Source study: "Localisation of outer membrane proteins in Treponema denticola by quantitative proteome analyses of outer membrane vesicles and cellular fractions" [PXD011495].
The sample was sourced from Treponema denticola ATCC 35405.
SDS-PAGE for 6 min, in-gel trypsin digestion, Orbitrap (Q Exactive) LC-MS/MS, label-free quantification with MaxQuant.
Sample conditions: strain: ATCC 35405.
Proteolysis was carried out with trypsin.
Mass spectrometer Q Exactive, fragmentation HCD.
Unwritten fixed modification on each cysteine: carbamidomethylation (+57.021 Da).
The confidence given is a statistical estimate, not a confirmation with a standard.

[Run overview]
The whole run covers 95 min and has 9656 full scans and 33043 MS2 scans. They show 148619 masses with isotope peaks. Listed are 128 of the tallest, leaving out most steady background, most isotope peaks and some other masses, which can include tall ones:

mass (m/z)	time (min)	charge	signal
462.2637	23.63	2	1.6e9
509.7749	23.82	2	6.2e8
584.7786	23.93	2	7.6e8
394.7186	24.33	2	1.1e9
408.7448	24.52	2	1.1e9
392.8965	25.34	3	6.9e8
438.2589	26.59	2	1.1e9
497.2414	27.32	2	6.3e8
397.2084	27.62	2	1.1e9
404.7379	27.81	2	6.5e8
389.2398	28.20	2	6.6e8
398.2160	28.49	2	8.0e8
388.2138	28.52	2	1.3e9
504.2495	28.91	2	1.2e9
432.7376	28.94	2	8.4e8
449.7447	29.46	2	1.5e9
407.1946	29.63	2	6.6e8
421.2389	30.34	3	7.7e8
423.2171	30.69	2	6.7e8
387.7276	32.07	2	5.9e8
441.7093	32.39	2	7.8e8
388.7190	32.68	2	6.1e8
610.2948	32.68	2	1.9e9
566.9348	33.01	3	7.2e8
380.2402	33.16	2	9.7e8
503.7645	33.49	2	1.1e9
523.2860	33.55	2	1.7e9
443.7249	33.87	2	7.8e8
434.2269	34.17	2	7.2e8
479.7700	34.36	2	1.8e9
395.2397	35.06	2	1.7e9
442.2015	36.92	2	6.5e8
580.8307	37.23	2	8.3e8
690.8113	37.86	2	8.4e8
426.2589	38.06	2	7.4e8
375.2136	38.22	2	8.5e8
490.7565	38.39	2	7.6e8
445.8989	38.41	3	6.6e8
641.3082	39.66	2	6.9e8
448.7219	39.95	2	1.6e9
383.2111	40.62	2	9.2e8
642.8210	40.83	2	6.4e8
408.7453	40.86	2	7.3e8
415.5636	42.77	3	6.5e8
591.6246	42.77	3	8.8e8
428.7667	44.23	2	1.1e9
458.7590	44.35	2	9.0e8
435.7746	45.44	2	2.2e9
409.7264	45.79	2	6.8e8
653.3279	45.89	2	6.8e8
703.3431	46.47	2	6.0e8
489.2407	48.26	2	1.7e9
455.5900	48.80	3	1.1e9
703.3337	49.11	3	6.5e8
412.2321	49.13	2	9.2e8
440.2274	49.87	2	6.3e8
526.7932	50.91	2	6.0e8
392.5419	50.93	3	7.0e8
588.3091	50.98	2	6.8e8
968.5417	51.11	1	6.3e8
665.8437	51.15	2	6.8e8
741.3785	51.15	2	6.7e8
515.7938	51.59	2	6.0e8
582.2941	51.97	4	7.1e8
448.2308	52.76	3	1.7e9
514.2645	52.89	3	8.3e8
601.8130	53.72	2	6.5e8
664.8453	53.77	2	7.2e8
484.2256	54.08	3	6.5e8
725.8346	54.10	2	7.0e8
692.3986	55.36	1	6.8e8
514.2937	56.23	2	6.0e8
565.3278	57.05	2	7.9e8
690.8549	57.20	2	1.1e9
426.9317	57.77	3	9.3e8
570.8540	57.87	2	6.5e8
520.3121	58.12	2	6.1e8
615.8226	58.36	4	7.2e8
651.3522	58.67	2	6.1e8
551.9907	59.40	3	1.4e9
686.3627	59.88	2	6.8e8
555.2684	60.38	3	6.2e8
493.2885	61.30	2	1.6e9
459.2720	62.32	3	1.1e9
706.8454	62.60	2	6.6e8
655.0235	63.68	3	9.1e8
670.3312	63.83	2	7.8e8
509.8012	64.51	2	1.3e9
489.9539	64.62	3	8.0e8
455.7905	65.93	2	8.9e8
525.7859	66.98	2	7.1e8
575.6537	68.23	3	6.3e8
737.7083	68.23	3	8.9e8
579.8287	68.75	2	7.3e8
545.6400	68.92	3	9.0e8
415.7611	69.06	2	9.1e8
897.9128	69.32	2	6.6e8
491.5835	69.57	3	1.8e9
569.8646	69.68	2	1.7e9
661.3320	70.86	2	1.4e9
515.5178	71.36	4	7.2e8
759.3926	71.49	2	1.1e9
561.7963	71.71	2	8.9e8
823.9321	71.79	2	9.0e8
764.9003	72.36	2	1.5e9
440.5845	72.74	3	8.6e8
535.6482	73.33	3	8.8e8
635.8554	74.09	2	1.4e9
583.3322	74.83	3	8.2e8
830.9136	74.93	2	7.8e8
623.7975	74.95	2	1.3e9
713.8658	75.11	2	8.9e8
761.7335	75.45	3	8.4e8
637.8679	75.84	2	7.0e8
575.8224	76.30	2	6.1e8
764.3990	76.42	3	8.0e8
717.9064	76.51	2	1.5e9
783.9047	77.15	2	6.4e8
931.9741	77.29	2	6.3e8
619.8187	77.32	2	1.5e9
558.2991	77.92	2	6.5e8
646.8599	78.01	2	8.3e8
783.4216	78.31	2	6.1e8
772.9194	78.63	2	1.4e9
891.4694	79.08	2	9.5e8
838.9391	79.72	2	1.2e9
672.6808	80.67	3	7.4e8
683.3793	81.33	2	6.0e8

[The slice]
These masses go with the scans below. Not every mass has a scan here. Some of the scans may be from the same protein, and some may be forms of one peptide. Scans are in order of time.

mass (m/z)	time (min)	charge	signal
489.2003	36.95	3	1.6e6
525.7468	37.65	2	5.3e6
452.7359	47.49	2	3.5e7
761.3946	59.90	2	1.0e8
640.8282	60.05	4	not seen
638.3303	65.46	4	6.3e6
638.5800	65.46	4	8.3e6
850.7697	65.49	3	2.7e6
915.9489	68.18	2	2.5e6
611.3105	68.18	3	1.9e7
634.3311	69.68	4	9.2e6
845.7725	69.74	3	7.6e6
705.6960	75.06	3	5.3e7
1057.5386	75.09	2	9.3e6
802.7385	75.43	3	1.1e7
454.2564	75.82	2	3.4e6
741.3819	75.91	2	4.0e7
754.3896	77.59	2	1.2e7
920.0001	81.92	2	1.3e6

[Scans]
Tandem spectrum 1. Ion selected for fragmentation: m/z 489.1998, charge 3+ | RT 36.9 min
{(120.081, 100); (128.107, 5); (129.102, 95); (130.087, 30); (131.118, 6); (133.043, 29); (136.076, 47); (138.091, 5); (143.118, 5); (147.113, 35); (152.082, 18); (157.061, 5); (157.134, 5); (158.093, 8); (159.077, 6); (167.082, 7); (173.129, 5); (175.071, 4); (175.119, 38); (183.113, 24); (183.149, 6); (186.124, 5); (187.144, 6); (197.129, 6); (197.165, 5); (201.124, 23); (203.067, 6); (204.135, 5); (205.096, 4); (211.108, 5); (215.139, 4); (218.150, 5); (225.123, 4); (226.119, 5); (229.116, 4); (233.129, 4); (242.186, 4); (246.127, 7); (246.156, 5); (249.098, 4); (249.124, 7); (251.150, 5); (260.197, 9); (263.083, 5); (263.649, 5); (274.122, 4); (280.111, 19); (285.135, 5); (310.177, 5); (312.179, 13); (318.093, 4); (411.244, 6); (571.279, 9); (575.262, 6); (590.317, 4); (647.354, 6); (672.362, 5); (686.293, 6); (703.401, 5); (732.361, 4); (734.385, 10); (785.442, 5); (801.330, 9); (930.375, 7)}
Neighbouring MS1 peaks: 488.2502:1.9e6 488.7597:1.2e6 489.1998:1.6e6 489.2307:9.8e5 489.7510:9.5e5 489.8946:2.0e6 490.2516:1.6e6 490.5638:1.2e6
ID: EVCFEDDCVHR
Confidence: 0.99
Next best: none close
From: Uncharacterized protein (TDE_0221, Q73R70)
Ion assignments:
y1 +R: 175.119
y2 +H: 312.179
y3 +V: 411.244
y4 +C: 571.279
y5 +D: 686.293
y6 +D: 801.330
y7 +E: 930.375
b2 +EV: 229.116
y1-NH3: 158.093
b2-H2O: 211.108
a2: 201.124
immonium F: 120.081
immonium C(cam): 133.043

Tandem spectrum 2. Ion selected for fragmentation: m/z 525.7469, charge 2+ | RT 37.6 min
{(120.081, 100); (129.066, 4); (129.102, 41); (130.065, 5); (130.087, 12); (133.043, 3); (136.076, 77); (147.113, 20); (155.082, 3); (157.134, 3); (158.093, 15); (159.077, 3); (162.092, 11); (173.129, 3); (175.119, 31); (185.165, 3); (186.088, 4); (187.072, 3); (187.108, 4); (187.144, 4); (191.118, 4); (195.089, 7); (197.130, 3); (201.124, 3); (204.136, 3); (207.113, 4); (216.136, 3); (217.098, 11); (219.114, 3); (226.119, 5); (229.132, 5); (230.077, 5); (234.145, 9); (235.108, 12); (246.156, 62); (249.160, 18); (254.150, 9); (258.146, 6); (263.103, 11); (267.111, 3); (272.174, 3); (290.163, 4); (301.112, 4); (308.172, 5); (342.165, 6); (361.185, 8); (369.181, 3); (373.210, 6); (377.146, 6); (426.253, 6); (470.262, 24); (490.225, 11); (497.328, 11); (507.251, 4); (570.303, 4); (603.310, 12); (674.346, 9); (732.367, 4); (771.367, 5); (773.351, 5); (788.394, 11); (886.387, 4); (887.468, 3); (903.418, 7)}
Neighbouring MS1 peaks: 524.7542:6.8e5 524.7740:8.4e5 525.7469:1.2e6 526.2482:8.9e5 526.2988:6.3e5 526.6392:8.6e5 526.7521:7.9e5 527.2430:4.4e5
ID: FDNAIEDAR
Confidence: 0.99
Next best: none close
From: Transglutaminase-like domain protein (TDE_0581, Q73Q63)
Ion assignments:
y1 +R: 175.119
y2 +A: 246.156
y3 +D: 361.185
y4 +E: 490.225
y5 +I: 603.310
y6 +A: 674.346
y7 +N: 788.394
y8 +D: 903.418
b2 +FD: 263.103
b3 +N: 377.146
y1-NH3: 158.093
y2-NH3: 229.132
y7-NH3: 771.367
y8-NH3: 886.387
a2: 235.108
internal-DA-CO: 159.077
internal-NA: 186.088
internal-DA: 187.072
internal-DN: 230.077
internal-DNA: 301.112
immonium F: 120.081

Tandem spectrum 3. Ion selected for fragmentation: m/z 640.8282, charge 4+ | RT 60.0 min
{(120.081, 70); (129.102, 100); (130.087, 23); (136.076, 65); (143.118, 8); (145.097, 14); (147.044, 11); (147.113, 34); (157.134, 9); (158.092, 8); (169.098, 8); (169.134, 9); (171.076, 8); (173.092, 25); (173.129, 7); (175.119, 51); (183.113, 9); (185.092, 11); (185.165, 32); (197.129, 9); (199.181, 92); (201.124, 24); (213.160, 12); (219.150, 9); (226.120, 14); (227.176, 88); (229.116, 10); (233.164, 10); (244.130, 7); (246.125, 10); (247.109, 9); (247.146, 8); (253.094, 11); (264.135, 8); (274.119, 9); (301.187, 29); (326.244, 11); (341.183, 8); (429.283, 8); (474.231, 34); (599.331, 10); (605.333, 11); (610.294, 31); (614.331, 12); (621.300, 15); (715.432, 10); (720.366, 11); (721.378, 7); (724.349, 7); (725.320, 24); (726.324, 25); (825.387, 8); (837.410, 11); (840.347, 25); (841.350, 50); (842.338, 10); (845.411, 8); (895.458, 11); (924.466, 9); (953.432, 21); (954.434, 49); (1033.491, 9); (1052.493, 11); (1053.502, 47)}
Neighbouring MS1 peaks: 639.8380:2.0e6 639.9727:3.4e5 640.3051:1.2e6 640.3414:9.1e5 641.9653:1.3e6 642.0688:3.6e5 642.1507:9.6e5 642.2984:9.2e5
ID: no reliable match

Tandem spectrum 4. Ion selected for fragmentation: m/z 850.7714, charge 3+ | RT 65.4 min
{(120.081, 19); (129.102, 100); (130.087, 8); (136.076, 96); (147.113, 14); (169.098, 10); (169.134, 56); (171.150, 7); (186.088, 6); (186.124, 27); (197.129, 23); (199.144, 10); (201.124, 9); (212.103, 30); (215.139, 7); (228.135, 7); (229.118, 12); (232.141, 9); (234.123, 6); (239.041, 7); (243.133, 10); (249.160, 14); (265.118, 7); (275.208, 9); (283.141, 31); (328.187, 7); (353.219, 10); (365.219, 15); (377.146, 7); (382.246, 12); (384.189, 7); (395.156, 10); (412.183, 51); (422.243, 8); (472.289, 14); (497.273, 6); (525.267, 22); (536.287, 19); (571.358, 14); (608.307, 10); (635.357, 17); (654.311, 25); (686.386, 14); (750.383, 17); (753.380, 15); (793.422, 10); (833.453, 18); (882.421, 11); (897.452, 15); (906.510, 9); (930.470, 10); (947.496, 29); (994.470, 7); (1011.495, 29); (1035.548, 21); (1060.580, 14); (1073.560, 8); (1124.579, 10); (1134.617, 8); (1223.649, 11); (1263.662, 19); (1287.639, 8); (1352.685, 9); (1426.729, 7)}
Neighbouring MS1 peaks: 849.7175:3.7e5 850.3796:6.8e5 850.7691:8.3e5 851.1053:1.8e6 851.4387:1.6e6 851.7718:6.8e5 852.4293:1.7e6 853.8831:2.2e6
ID: GKPVPNAEIEVEYINFDVNM[Oxidation]KK
Confidence: 0.99
Next best: none close
From: DUF4198 domain-containing protein (TDE_2058, Q73L08)
Ion assignments:
y1 +K: 147.113
y2 +K: 275.208
y3 +M[Oxidation]: 422.243
y4 +N: 536.287
y5 +V: 635.357
y6 +D: 750.383
y7 +F: 897.452
y8 +N: 1011.495
y9 +I: 1124.579
y10 +Y: 1287.639
b2 +GK: 186.124
b4 +PV: 382.246
b8: 793.422
b9 +I: 906.510
b10 +E: 1035.548
b11 +V: 1134.617
b12 +E: 1263.662
b13 +Y: 1426.729
y1-H2O: 129.102
y1-NH3: 130.087
y4-CH4SO: 472.289
y5-CH4SO: 571.358
y6-CH4SO: 686.386
y7-CH4SO: 833.453
y8-CH4SO: 947.496
y8-NH3: 994.470
y9-CH4SO: 1060.580
y10-CH4SO: 1223.649
y11-CH4SO: 1352.685
b2-NH3: 169.098
b4-NH3: 365.219
internal-PNA: 283.141
internal-NFD: 377.146
internal-PNAE: 412.183
internal-PNAEI: 525.267
internal-PVPNAE: 608.307
internal-PNAEIE: 654.311
immonium F: 120.081
immonium Y: 136.076

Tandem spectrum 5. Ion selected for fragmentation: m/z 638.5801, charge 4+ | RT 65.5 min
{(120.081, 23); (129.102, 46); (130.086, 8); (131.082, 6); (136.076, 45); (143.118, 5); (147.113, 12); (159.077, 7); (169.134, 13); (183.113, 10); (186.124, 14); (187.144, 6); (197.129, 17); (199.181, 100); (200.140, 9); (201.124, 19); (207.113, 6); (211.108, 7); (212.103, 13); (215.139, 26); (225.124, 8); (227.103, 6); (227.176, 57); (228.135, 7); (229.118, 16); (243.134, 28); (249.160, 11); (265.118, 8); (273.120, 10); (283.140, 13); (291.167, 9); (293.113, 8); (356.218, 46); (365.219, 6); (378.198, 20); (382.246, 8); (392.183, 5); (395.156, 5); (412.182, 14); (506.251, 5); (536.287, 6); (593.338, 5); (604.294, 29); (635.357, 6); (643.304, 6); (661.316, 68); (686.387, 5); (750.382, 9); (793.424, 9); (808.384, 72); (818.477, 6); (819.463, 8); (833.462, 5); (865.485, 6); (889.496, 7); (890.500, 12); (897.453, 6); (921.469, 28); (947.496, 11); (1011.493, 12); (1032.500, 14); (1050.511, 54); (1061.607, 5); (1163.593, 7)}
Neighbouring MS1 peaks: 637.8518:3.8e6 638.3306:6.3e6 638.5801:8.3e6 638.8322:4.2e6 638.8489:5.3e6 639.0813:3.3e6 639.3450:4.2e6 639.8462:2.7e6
ID: GKPVPNAEIEVEYINFDVNM[Oxidation]KK via the M+1 peak
Confidence: 0.90
Next best: none close
From: DUF4198 domain-containing protein (TDE_2058, Q73L08)
Ion assignments:
y1 +K: 147.113
y4 +NM[Oxidation]K: 536.287
y5 +V: 635.357
y6 +D: 750.382
y7 +F: 897.453
y8 +N: 1011.493
y8 2+: 506.251
b2 +GK: 186.124
b4 +PV: 382.246
b6 +PN: 593.338
b8 +AE: 793.424
y1-H2O: 129.102
y1-NH3: 130.086
y6-CH4SO: 686.387
y8-CH4SO: 947.496
b4-NH3: 365.219
b4-NH3 2+: 183.113
immonium F: 120.081
immonium Y: 136.076

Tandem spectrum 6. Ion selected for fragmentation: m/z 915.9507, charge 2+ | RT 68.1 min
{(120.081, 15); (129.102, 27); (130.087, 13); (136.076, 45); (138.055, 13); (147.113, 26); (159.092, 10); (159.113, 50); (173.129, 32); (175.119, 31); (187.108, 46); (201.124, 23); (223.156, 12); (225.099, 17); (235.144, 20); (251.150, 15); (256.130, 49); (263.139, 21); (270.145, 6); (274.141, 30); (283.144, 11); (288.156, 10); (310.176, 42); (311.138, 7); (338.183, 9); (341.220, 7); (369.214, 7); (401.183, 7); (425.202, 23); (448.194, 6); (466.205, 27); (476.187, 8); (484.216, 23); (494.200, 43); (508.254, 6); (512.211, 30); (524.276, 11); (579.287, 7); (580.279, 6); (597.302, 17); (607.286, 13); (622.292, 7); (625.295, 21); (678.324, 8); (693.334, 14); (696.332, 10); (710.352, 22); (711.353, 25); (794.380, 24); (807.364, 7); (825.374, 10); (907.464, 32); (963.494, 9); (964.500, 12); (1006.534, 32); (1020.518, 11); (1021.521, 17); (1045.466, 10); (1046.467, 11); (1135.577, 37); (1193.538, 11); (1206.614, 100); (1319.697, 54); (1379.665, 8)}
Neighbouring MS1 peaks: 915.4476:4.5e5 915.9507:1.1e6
ID: ESASHLAEVLTANGFER
Confidence: 0.99
Next best: none close
From: CRISPR-associated protein Cas2 (TDE_2047, Q73L19)
Ion assignments:
y1 +R: 175.119
y4 +GFE: 508.254
y5 +N: 622.292
y6 +A: 693.334
y7 +T: 794.380
y8 +L: 907.464
y9 +V: 1006.534
y10 +E: 1135.577
y11 +A: 1206.614
y12 +L: 1319.697
b5: 512.211
b6 +L: 625.295
b7 +A: 696.332
b8 +E: 825.374
b5-H2O: 494.200
b6-H2O: 607.286
b7-H2O: 678.324
b8-H2O: 807.364
a5: 484.216
a6: 597.302
internal-SHL: 338.183
immonium F: 120.081

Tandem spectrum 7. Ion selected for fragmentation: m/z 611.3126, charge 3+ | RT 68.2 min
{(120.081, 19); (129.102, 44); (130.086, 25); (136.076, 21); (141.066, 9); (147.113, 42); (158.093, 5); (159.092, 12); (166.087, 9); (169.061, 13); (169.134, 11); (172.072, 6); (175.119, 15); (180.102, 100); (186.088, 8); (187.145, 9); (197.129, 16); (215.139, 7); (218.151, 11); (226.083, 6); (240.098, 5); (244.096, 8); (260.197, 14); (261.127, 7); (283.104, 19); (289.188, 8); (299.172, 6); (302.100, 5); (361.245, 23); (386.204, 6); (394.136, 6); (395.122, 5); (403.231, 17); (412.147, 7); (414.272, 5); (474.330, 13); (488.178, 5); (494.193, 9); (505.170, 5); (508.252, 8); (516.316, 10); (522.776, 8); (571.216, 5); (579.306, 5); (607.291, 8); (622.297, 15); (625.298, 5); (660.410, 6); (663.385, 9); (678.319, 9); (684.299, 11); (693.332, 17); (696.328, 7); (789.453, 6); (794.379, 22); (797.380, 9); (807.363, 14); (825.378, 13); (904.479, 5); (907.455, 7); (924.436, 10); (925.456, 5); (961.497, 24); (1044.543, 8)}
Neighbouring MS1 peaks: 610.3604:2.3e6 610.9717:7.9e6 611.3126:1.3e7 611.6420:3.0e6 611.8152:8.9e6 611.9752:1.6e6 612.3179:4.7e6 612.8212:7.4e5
ID: ESASHLAEVLTANGFER via the M+1 peak
Confidence: 0.90
Next best: none close
From: CRISPR-associated protein Cas2 (TDE_2047, Q73L19)
Ion assignments:
y1 +R: 175.119
y4 +GFE: 508.252
y5 +N: 622.297
y6 +A: 693.332
y7 +T: 794.379
y8 +L: 907.455
b6: 625.298
b7 +A: 696.328
b8 +E: 825.378
b9 +V: 924.436
y1-NH3: 158.093
b5-H2O: 494.193
b6-H2O: 607.291
b7-H2O: 678.319
b8-H2O: 807.363
a8: 797.380
immonium F: 120.081

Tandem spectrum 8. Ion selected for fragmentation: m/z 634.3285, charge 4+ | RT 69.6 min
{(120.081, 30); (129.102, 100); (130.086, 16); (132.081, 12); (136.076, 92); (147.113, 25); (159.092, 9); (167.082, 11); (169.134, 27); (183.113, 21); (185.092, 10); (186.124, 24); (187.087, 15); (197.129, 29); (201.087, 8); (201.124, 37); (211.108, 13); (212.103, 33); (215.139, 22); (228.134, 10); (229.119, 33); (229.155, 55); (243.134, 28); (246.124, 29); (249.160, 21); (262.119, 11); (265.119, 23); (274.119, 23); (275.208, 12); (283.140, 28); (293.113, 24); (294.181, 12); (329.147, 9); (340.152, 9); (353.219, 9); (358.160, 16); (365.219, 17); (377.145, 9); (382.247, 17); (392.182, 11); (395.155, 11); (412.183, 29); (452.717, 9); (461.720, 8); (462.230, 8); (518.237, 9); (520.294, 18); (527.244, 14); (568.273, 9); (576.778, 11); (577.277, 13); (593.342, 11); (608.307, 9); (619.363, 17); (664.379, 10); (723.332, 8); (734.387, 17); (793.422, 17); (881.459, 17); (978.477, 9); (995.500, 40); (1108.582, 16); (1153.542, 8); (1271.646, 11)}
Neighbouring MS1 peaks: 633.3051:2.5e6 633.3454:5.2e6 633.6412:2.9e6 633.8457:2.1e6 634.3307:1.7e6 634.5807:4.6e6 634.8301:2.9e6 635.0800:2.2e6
Against scan 4, the neutral mass is about 16.01 Da lighter. Recurring here: that scan's b2, b4, b8, y1 and y2. Shifted by that mass: that scan's y5 to 619.363, y6 to 734.387, y7 to 881.459, y8 to 995.500, y9 to 1108.582.
ID: GKPVPNAEIEVEYINFDVNMKK
Confidence: 0.99
Next best: none close
From: DUF4198 domain-containing protein (TDE_2058, Q73L08)
Ion assignments:
y1 +K: 147.113
y2 +K: 275.208
y4 +NM: 520.294
y5 +V: 619.363
y6 +D: 734.387
y7 +F: 881.459
y8 +N: 995.500
y9 +I: 1108.582
y10 +Y: 1271.646
b2 +GK: 186.124
b4 +PV: 382.247
b6 +PN: 593.342
b7 +A: 664.379
b8 +E: 793.422
y1-H2O: 129.102
y1-NH3: 130.086
y8-NH3: 978.477
b4-NH3: 365.219
b4-NH3 2+: 183.113
internal-PNA: 283.140
internal-PVP: 294.181
internal-DVN: 329.147
internal-EVE-H2O: 340.152
internal-EVE: 358.160
internal-NFD: 377.145
internal-VEY: 392.182
internal-PNAE: 412.183
internal-PVPNAE: 608.307
immonium F: 120.081
immonium Y: 136.076

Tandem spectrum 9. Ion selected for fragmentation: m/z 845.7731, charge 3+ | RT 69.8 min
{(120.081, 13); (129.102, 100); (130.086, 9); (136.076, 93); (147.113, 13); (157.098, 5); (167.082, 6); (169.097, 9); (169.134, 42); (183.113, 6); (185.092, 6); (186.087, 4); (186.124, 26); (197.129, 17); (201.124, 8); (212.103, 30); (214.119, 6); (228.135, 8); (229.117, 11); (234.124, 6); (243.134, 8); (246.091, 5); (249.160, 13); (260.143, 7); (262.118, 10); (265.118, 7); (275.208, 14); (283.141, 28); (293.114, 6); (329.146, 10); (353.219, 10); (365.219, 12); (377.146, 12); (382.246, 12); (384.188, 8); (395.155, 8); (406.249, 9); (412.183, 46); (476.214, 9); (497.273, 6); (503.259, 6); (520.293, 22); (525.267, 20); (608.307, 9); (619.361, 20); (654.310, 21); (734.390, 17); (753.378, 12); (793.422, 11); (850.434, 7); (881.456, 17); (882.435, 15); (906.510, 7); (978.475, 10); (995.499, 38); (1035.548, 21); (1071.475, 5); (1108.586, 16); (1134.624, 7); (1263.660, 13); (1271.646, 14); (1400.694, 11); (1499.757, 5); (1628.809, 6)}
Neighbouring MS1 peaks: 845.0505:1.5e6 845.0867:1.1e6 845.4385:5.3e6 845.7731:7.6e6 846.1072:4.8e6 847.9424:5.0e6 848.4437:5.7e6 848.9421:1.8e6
ID: GKPVPNAEIEVEYINFDVNMKK via the M+1 peak
Confidence: 0.99
Next best: none close
From: DUF4198 domain-containing protein (TDE_2058, Q73L08)
Ion assignments:
y1 +K: 147.113
y2 +K: 275.208
y3 +M: 406.249
y4 +N: 520.293
y5 +V: 619.361
y6 +D: 734.390
y7 +F: 881.456
y8 +N: 995.499
y9 +I: 1108.586
y10 +Y: 1271.646
y11 +E: 1400.694
y12 +V: 1499.757
y13 +E: 1628.809
b2 +GK: 186.124
b4 +PV: 382.246
b8: 793.422
b9 +I: 906.510
b10 +E: 1035.548
b11 +V: 1134.624
b12 +E: 1263.660
y1-H2O: 129.102
y1-NH3: 130.086
y8-NH3: 978.475
b2-NH3: 169.097
b4-NH3: 365.219
b4-NH3 2+: 183.113
internal-PV-CO: 169.134
internal-NA: 186.087
internal-PV: 197.129
internal-EV-CO: 201.124
internal-PN: 212.103
internal-VN: 214.119
internal-IN: 228.135
internal-EV: 229.117
internal-NF-CO: 234.124
internal-EI: 243.134
internal-NM: 246.091
internal-MK: 260.143
internal-NF: 262.118
internal-EY-CO: 265.118
internal-PNA: 283.141
internal-EY: 293.114
internal-DVN: 329.146
internal-NFD: 377.146
internal-PNAE: 412.183
internal-NFDV: 476.214
internal-PNAEI: 525.267
internal-PVPNAE: 608.307
internal-PNAEIE: 654.310
immonium F: 120.081
immonium Y: 136.076

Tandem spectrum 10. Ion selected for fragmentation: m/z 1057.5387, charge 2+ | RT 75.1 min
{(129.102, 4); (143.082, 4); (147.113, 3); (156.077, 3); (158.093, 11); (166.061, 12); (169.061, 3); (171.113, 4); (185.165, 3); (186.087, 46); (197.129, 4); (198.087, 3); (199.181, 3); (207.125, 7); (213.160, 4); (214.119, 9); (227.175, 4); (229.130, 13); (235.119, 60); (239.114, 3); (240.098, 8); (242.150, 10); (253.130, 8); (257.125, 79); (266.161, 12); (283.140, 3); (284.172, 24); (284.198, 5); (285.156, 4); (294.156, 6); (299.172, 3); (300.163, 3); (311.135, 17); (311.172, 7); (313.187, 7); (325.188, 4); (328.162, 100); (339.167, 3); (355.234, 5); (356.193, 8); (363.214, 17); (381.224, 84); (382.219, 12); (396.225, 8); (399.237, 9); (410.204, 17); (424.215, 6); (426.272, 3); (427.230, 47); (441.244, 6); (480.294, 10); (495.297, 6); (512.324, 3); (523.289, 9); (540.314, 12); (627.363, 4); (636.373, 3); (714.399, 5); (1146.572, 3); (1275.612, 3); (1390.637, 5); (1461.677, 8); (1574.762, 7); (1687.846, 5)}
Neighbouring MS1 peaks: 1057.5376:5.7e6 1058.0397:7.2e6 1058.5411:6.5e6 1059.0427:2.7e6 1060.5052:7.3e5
ID: NAAAVILADENGNFSFVPHK
Confidence: 0.99
Next best: none close
From: DUF4198 domain-containing protein (TDE_2058, Q73L08)
Ion assignments:
y1 +K: 147.113
y2 +H: 284.172
y3 +P: 381.224
y4 +V: 480.294
y5 +F: 627.363
y6 +S: 714.399
y10: 1146.572
y11 +E: 1275.612
y12 +D: 1390.637
y13 +A: 1461.677
y14 +L: 1574.762
y15 +I: 1687.846
b2 +NA: 186.087
b3 +A: 257.125
b4 +A: 328.162
b5 +V: 427.230
b6 +I: 540.314
y1-H2O: 129.102
y2-H2O: 266.161
y3-H2O: 363.214
b2-NH3: 169.061
b3-H2O: 239.114
b3-NH3: 240.098
b4-NH3: 311.135
b5-NH3: 410.204
b6-NH3: 523.289
b7-NH3: 636.373
a2: 158.093
a3: 229.130
a5: 399.237
internal-AA: 143.082
internal-AV: 171.113
internal-VI-CO: 185.165
internal-VP: 197.129
internal-IL-CO: 199.181
internal-PH-CO: 207.125
internal-VI: 213.160
internal-AAA: 214.119
internal-IL: 227.175
internal-PH: 235.119
internal-AAV: 242.150
internal-AVI: 284.198
internal-AAAV: 313.187
internal-AAVI: 355.234

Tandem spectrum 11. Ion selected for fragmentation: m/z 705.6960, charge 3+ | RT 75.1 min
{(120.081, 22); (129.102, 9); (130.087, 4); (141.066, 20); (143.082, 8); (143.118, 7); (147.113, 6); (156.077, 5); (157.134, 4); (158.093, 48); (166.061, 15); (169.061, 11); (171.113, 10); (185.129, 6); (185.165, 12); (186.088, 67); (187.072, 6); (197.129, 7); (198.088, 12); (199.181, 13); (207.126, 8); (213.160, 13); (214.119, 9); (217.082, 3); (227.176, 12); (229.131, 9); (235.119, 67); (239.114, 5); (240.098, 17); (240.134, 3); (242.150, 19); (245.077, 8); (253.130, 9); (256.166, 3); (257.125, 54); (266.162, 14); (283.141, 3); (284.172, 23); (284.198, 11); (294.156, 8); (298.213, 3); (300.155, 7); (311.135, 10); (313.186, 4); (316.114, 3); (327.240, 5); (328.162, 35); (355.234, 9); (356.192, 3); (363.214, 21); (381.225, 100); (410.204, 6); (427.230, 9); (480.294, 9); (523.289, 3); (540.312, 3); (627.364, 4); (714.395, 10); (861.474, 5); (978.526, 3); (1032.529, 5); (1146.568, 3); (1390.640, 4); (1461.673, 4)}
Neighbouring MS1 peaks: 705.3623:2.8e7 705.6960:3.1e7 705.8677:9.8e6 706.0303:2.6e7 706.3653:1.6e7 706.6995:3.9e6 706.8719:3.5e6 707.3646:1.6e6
ID: NAAAVILADENGNFSFVPHK via the M+1 peak
Confidence: 0.99
Next best: none close
From: DUF4198 domain-containing protein (TDE_2058, Q73L08)
Ion assignments:
y1 +K: 147.113
y2 +H: 284.172
y3 +P: 381.225
y4 +V: 480.294
y5 +F: 627.364
y6 +S: 714.395
y9 +GNF: 1032.529
y10 +N: 1146.568
y12 +DE: 1390.640
y13 +A: 1461.673
b2 +NA: 186.088
b3 +A: 257.125
b4 +A: 328.162
b5 +V: 427.230
b6 +I: 540.312
y1-H2O: 129.102
y1-NH3: 130.087
y2-H2O: 266.162
y3-H2O: 363.214
b2-NH3: 169.061
b3-H2O: 239.114
b3-NH3: 240.098
b4-NH3: 311.135
b5-NH3: 410.204
b6-NH3: 523.289
a2: 158.093
a3: 229.131
internal-AA: 143.082
internal-AV-CO: 143.118
internal-LA-CO: 157.134
internal-AV: 171.113
internal-LA: 185.129
internal-VI-CO: 185.165
internal-AD: 187.072
internal-VP: 197.129
internal-IL-CO: 199.181
internal-PH-CO: 207.126
internal-VI: 213.160
internal-AAA: 214.119
internal-DE-CO: 217.082
internal-IL: 227.176
internal-PH: 235.119
internal-AAV: 242.150
internal-DE: 245.077
internal-AVI: 284.198
internal-ILA: 298.213
internal-LAD: 300.155
internal-AAAV: 313.186
internal-ADE: 316.114
internal-AAVI: 355.234
immonium F: 120.081

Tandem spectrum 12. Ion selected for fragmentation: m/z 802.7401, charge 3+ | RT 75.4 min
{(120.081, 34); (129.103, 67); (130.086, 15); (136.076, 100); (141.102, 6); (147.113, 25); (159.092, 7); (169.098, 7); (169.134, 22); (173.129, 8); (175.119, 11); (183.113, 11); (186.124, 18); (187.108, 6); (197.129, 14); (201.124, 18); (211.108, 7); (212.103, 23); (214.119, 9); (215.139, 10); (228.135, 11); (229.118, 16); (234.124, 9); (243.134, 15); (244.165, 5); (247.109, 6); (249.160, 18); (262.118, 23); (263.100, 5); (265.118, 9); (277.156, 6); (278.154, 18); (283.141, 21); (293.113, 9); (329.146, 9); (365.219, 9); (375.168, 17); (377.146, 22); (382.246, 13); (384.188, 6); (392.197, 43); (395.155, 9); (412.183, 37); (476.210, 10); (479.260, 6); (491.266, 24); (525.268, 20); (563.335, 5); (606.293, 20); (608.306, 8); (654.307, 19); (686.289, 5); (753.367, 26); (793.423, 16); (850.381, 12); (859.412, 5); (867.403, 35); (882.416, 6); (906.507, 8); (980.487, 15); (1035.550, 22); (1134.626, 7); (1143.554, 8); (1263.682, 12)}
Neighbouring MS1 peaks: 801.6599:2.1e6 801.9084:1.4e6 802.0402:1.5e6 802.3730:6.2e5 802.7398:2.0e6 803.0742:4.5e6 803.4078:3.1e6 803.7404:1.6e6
Compared with scan 8, this peptide measures about 128.09 Da lighter. The peaks in common include scan 8's b2, b4, b8 and y1. Shifted by that mass: that scan's y4 to 392.197 (y3 here), y5 to 491.266 (y4 here), y6 to 606.293 (y5 here), y7 to 753.367 (y6 here), y8 to 867.403 (y7 here).
ID: GKPVPNAEIEVEYINFDVNMK
Confidence: 0.99
Next best: none close
From: DUF4198 domain-containing protein (TDE_2058, Q73L08)
Ion assignments:
y1 +K: 147.113
y2 +M: 278.154
y3 +N: 392.197
y4 +V: 491.266
y5 +D: 606.293
y6 +F: 753.367
y7 +N: 867.403
y8 +I: 980.487
y9 +Y: 1143.554
b2 +GK: 186.124
b4 +PV: 382.246
b8: 793.423
b9 +I: 906.507
b10 +E: 1035.550
b11 +V: 1134.626
y1-H2O: 129.103
y1-NH3: 130.086
y3-NH3: 375.168
y7-NH3: 850.381
b2-NH3: 169.098
b4-NH3: 365.219
b4-NH3 2+: 183.113
internal-PV-CO: 169.134
internal-PV: 197.129
internal-EV-CO: 201.124
internal-EV-H2O: 211.108
internal-PN: 212.103
internal-VN: 214.119
internal-EI-CO: 215.139
internal-IN: 228.135
internal-EV: 229.118
internal-NF-CO: 234.124
internal-EI: 243.134
internal-YI-CO: 249.160
internal-NF: 262.118
internal-EY-CO: 265.118
internal-YI: 277.156
internal-PNA: 283.141
internal-EY: 293.113
internal-DVN: 329.146
internal-NFD: 377.146
internal-PNAE: 412.183
internal-PVPNA: 479.260
internal-PNAEI: 525.268
internal-PVPNAE: 608.306
internal-PNAEIE: 654.307
immonium F: 120.081
immonium Y: 136.076

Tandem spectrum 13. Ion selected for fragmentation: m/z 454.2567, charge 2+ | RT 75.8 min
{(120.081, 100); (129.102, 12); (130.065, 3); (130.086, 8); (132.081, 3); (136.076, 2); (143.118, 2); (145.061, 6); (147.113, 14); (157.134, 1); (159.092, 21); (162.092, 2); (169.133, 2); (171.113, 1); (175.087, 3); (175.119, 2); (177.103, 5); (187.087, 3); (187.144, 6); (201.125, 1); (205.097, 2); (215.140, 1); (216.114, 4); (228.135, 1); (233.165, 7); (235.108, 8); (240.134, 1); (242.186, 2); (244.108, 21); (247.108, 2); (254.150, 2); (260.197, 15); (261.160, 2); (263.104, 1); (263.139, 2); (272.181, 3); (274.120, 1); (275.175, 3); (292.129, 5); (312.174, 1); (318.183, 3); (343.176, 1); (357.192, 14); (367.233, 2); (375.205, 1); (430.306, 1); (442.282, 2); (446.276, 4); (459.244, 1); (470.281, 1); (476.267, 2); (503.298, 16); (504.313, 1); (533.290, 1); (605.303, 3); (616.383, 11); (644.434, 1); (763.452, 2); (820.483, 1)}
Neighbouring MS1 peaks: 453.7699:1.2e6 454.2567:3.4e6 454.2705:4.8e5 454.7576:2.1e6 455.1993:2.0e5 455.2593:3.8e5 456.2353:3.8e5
ID: SGFLGWIK
Confidence: 0.99
Next best: none close
From: Transglutaminase-like domain protein (TDE_0581, Q73Q63)
Ion assignments:
y1 +K: 147.113
y2 +I: 260.197
y3 +W: 446.276
y4 +G: 503.298
y5 +L: 616.383
y6 +F: 763.452
b2 +SG: 145.061
b3 +F: 292.129
y1-H2O: 129.102
y1-NH3: 130.086
y2-H2O: 242.186
b3-H2O: 274.120
internal-LG-CO: 143.118
internal-LG: 171.113
internal-GF-CO: 177.103
internal-GF: 205.097
internal-GW-CO: 216.114
internal-FL-CO: 233.165
internal-GW: 244.108
internal-FL: 261.160
internal-GFL: 318.183
internal-LGW: 357.192
internal-GFLG: 375.205
immonium F: 120.081
immonium W: 159.092

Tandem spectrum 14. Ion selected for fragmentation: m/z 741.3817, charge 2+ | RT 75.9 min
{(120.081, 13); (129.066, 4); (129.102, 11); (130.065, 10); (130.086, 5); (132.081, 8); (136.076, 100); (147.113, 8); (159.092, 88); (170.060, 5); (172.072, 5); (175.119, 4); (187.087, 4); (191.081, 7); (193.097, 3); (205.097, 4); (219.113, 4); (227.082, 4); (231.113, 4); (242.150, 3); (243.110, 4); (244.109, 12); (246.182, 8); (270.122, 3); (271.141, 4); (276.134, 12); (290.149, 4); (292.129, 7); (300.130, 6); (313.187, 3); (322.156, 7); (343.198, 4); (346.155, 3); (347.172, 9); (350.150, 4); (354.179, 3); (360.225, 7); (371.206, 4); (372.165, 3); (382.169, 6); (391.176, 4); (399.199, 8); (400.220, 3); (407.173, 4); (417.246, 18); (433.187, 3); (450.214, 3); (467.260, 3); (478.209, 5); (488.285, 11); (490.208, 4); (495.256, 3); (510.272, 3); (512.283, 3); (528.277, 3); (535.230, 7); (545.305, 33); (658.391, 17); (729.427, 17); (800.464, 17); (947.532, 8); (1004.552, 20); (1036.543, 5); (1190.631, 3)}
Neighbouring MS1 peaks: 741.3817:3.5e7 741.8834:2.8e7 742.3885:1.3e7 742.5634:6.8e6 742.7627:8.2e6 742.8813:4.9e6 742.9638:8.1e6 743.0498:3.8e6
ID: AGYWGFAALGAGNVK
Confidence: 0.99
Next best: none close
From: DUF4198 domain-containing protein (TDE_2058, Q73L08)
Ion assignments:
y1 +K: 147.113
y2 +V: 246.182
y3 +N: 360.225
y4 +G: 417.246
y5 +A: 488.285
y6 +G: 545.305
y7 +L: 658.391
y8 +A: 729.427
y9 +A: 800.464
y10 +F: 947.532
y11 +G: 1004.552
y12 +W: 1190.631
b2 +AG: 129.066
b3 +Y: 292.129
b4 +W: 478.209
b5 +G: 535.230
y1-H2O: 129.102
y1-NH3: 130.086
y3-NH3: 343.198
y4-NH3: 400.220
y6-NH3: 528.277
a4: 450.214
internal-GN: 172.072
internal-GF: 205.097
internal-FA: 219.113
internal-ALG: 242.150
internal-AGN: 243.110
internal-WG: 244.109
internal-GNV: 271.141
internal-GFA: 276.134
internal-FAA: 290.149
internal-GAGN: 300.130
internal-AALG: 313.187
internal-YW-CO: 322.156
internal-GFAA: 347.172
internal-YW: 350.150
internal-WGF: 391.176
internal-GYW: 407.173
immonium F: 120.081
immonium Y: 136.076
immonium W: 159.092

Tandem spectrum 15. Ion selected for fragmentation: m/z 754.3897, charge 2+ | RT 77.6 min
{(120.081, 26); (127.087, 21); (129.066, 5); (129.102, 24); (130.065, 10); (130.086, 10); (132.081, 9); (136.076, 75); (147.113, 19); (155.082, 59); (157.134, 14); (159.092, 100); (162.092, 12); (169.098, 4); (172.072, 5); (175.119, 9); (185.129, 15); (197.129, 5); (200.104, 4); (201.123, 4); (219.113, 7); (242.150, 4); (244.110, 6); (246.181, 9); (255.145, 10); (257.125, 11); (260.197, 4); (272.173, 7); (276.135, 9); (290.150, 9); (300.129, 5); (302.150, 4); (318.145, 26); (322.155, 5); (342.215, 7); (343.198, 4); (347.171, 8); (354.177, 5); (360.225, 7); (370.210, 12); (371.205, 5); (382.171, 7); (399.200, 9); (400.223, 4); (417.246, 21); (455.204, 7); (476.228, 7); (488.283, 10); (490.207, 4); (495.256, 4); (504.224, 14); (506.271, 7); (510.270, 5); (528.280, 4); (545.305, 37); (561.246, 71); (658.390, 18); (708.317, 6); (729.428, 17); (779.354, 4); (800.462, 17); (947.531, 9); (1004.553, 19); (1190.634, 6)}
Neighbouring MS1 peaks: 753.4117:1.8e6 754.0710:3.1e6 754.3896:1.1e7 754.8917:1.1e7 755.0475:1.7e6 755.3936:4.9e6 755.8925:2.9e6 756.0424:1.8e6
Against scan 14, the neutral mass is about 26.02 Da heavier. The peaks in common include that scan's y5, y6, y7, y8, y9, y10, y11 and y12. Moved by the same mass: that scan's b2 to 155.082, b3 to 318.145, b4 to 504.224, b5 to 561.246.
ID: [Delta:H(2)C(2)]-AGYWGFAALGAGNVK
Confidence: 0.90
Next best: none close
From: DUF4198 domain-containing protein (TDE_2058, Q73L08)
Ion assignments:
y1 +K: 147.113
y2 +V: 246.181
y3 +N: 360.225
y4 +G: 417.246
y5 +A: 488.283
y6 +G: 545.305
y7 +L: 658.390
y8 +A: 729.428
y9 +A: 800.462
y10 +F: 947.531
y11 +G: 1004.553
y12 +W: 1190.634
b2 +[Delta:H(2)C(2)]-AG: 155.082
b3 +Y: 318.145
b4 +W: 504.224
b5 +G: 561.246
b6 +F: 708.317
b7 +A: 779.354
y1-H2O: 129.102
y1-NH3: 130.086
y3-H2O: 342.215
y3-NH3: 343.198
y4-NH3: 400.223
y6-NH3: 528.280
a2: 127.087
a3: 290.150
a4: 476.228
internal-GA: 129.066
internal-AL-CO: 157.134
internal-GN: 172.072
internal-AL: 185.129
internal-FA: 219.113
internal-ALG: 242.150
internal-WG: 244.110
internal-GFA: 276.135
internal-GAGN: 300.129
internal-GFAA: 347.171
immonium F: 120.081
immonium Y: 136.076
immonium W: 159.092

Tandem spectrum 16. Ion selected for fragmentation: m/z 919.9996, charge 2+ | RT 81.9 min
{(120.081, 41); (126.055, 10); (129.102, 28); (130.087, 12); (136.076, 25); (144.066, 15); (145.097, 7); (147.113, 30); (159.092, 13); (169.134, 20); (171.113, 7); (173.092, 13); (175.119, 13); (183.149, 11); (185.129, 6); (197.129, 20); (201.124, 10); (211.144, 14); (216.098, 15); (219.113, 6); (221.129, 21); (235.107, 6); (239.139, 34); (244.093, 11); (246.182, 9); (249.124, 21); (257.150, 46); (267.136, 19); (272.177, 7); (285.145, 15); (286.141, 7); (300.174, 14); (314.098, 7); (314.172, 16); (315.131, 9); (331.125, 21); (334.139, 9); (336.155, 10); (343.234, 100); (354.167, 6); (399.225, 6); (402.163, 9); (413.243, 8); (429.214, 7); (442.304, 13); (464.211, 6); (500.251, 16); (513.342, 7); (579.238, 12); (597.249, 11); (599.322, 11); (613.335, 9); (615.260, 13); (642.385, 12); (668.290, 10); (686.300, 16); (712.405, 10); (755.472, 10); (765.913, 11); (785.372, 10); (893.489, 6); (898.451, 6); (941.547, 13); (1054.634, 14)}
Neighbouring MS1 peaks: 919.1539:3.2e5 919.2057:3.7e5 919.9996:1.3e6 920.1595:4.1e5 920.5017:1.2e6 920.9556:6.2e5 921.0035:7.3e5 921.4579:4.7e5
ID: [Acetyl]-ELSQDAVLWIEAVPVK
Confidence: 0.85
Next best: none close
From: DUF4198 domain-containing protein (TDE_2058, Q73L08)
Ion assignments:
y1 +K: 147.113
y2 +V: 246.182
y3 +P: 343.234
y4 +V: 442.304
y5 +A: 513.342
y6 +E: 642.385
y7 +I: 755.472
y8 +W: 941.547
y9 +L: 1054.634
b2 +[Acetyl]-EL: 285.145
b5 +SQD: 615.260
b6 +A: 686.300
b7 +V: 785.372
b8 +L: 898.451
y1-H2O: 129.102
y1-NH3: 130.087
b2-H2O: 267.136
b3-H2O: 354.167
b5-H2O: 597.249
b6-H2O: 668.290
a1: 144.066
a2: 257.150
internal-VP-CO: 169.134
internal-AV: 171.113
internal-VP: 197.129
internal-LS: 201.124
internal-SQ: 216.098
internal-QD: 244.093
internal-LW-CO: 272.177
internal-DAV: 286.141
internal-LW: 300.174
internal-IEA: 314.172
internal-QDA: 315.131
internal-SQD: 331.125
internal-DAVL: 399.225
internal-SQDA: 402.163
internal-IEAV: 413.243
internal-WIE: 429.214
internal-WIEA: 500.251
immonium W: 159.092

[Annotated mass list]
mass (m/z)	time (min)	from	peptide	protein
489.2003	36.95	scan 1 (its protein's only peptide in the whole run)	EVCFEDDCVHR	Uncharacterized protein (Q73R70) (rests on one peptide)
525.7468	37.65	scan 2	FDNAIEDAR	Transglutaminase-like domain protein (Q73Q63)
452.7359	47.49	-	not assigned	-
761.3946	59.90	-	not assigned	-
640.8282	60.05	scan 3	not assigned	-
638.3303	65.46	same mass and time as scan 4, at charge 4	GKPVPNAEIEVEYINFDVNM[Oxidation]KK	DUF4198 domain-containing protein (Q73L08)
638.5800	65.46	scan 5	GKPVPNAEIEVEYINFDVNM[Oxidation]KK via the M+1 peak	DUF4198 domain-containing protein (Q73L08)
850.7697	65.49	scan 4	GKPVPNAEIEVEYINFDVNM[Oxidation]KK	DUF4198 domain-containing protein (Q73L08)
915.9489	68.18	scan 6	ESASHLAEVLTANGFER	CRISPR-associated protein Cas2 (Q73L19)
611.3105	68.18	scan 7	ESASHLAEVLTANGFER via the M+1 peak	CRISPR-associated protein Cas2 (Q73L19)
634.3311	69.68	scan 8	GKPVPNAEIEVEYINFDVNMKK	DUF4198 domain-containing protein (Q73L08)
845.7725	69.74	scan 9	GKPVPNAEIEVEYINFDVNMKK via the M+1 peak	DUF4198 domain-containing protein (Q73L08)
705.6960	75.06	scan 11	NAAAVILADENGNFSFVPHK via the M+1 peak	DUF4198 domain-containing protein (Q73L08)
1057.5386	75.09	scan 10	NAAAVILADENGNFSFVPHK	DUF4198 domain-containing protein (Q73L08)
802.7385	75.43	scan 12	GKPVPNAEIEVEYINFDVNMK	DUF4198 domain-containing protein (Q73L08)
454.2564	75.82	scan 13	SGFLGWIK	Transglutaminase-like domain protein (Q73Q63)
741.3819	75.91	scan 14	AGYWGFAALGAGNVK	DUF4198 domain-containing protein (Q73L08)
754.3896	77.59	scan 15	[Delta:H(2)C(2)]-AGYWGFAALGAGNVK	DUF4198 domain-containing protein (Q73L08)
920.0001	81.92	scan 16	[Acetyl]-ELSQDAVLWIEAVPVK	DUF4198 domain-containing protein (Q73L08)

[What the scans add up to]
- Scans 2 and 13: 2 peptides of Transglutaminase-like domain protein (TDE_0581, Q73Q63). These scans cover residues 864-872 and 984-991 of its 1238 residues.
- Scans 4, 5, 8, 9, 10, 11, 12, 14, 15 and 16: 5 peptides of DUF4198 domain-containing protein (TDE_2058, Q73L08). These scans cover residues 185-206, 217-251 and 257-272 of its 272 residues.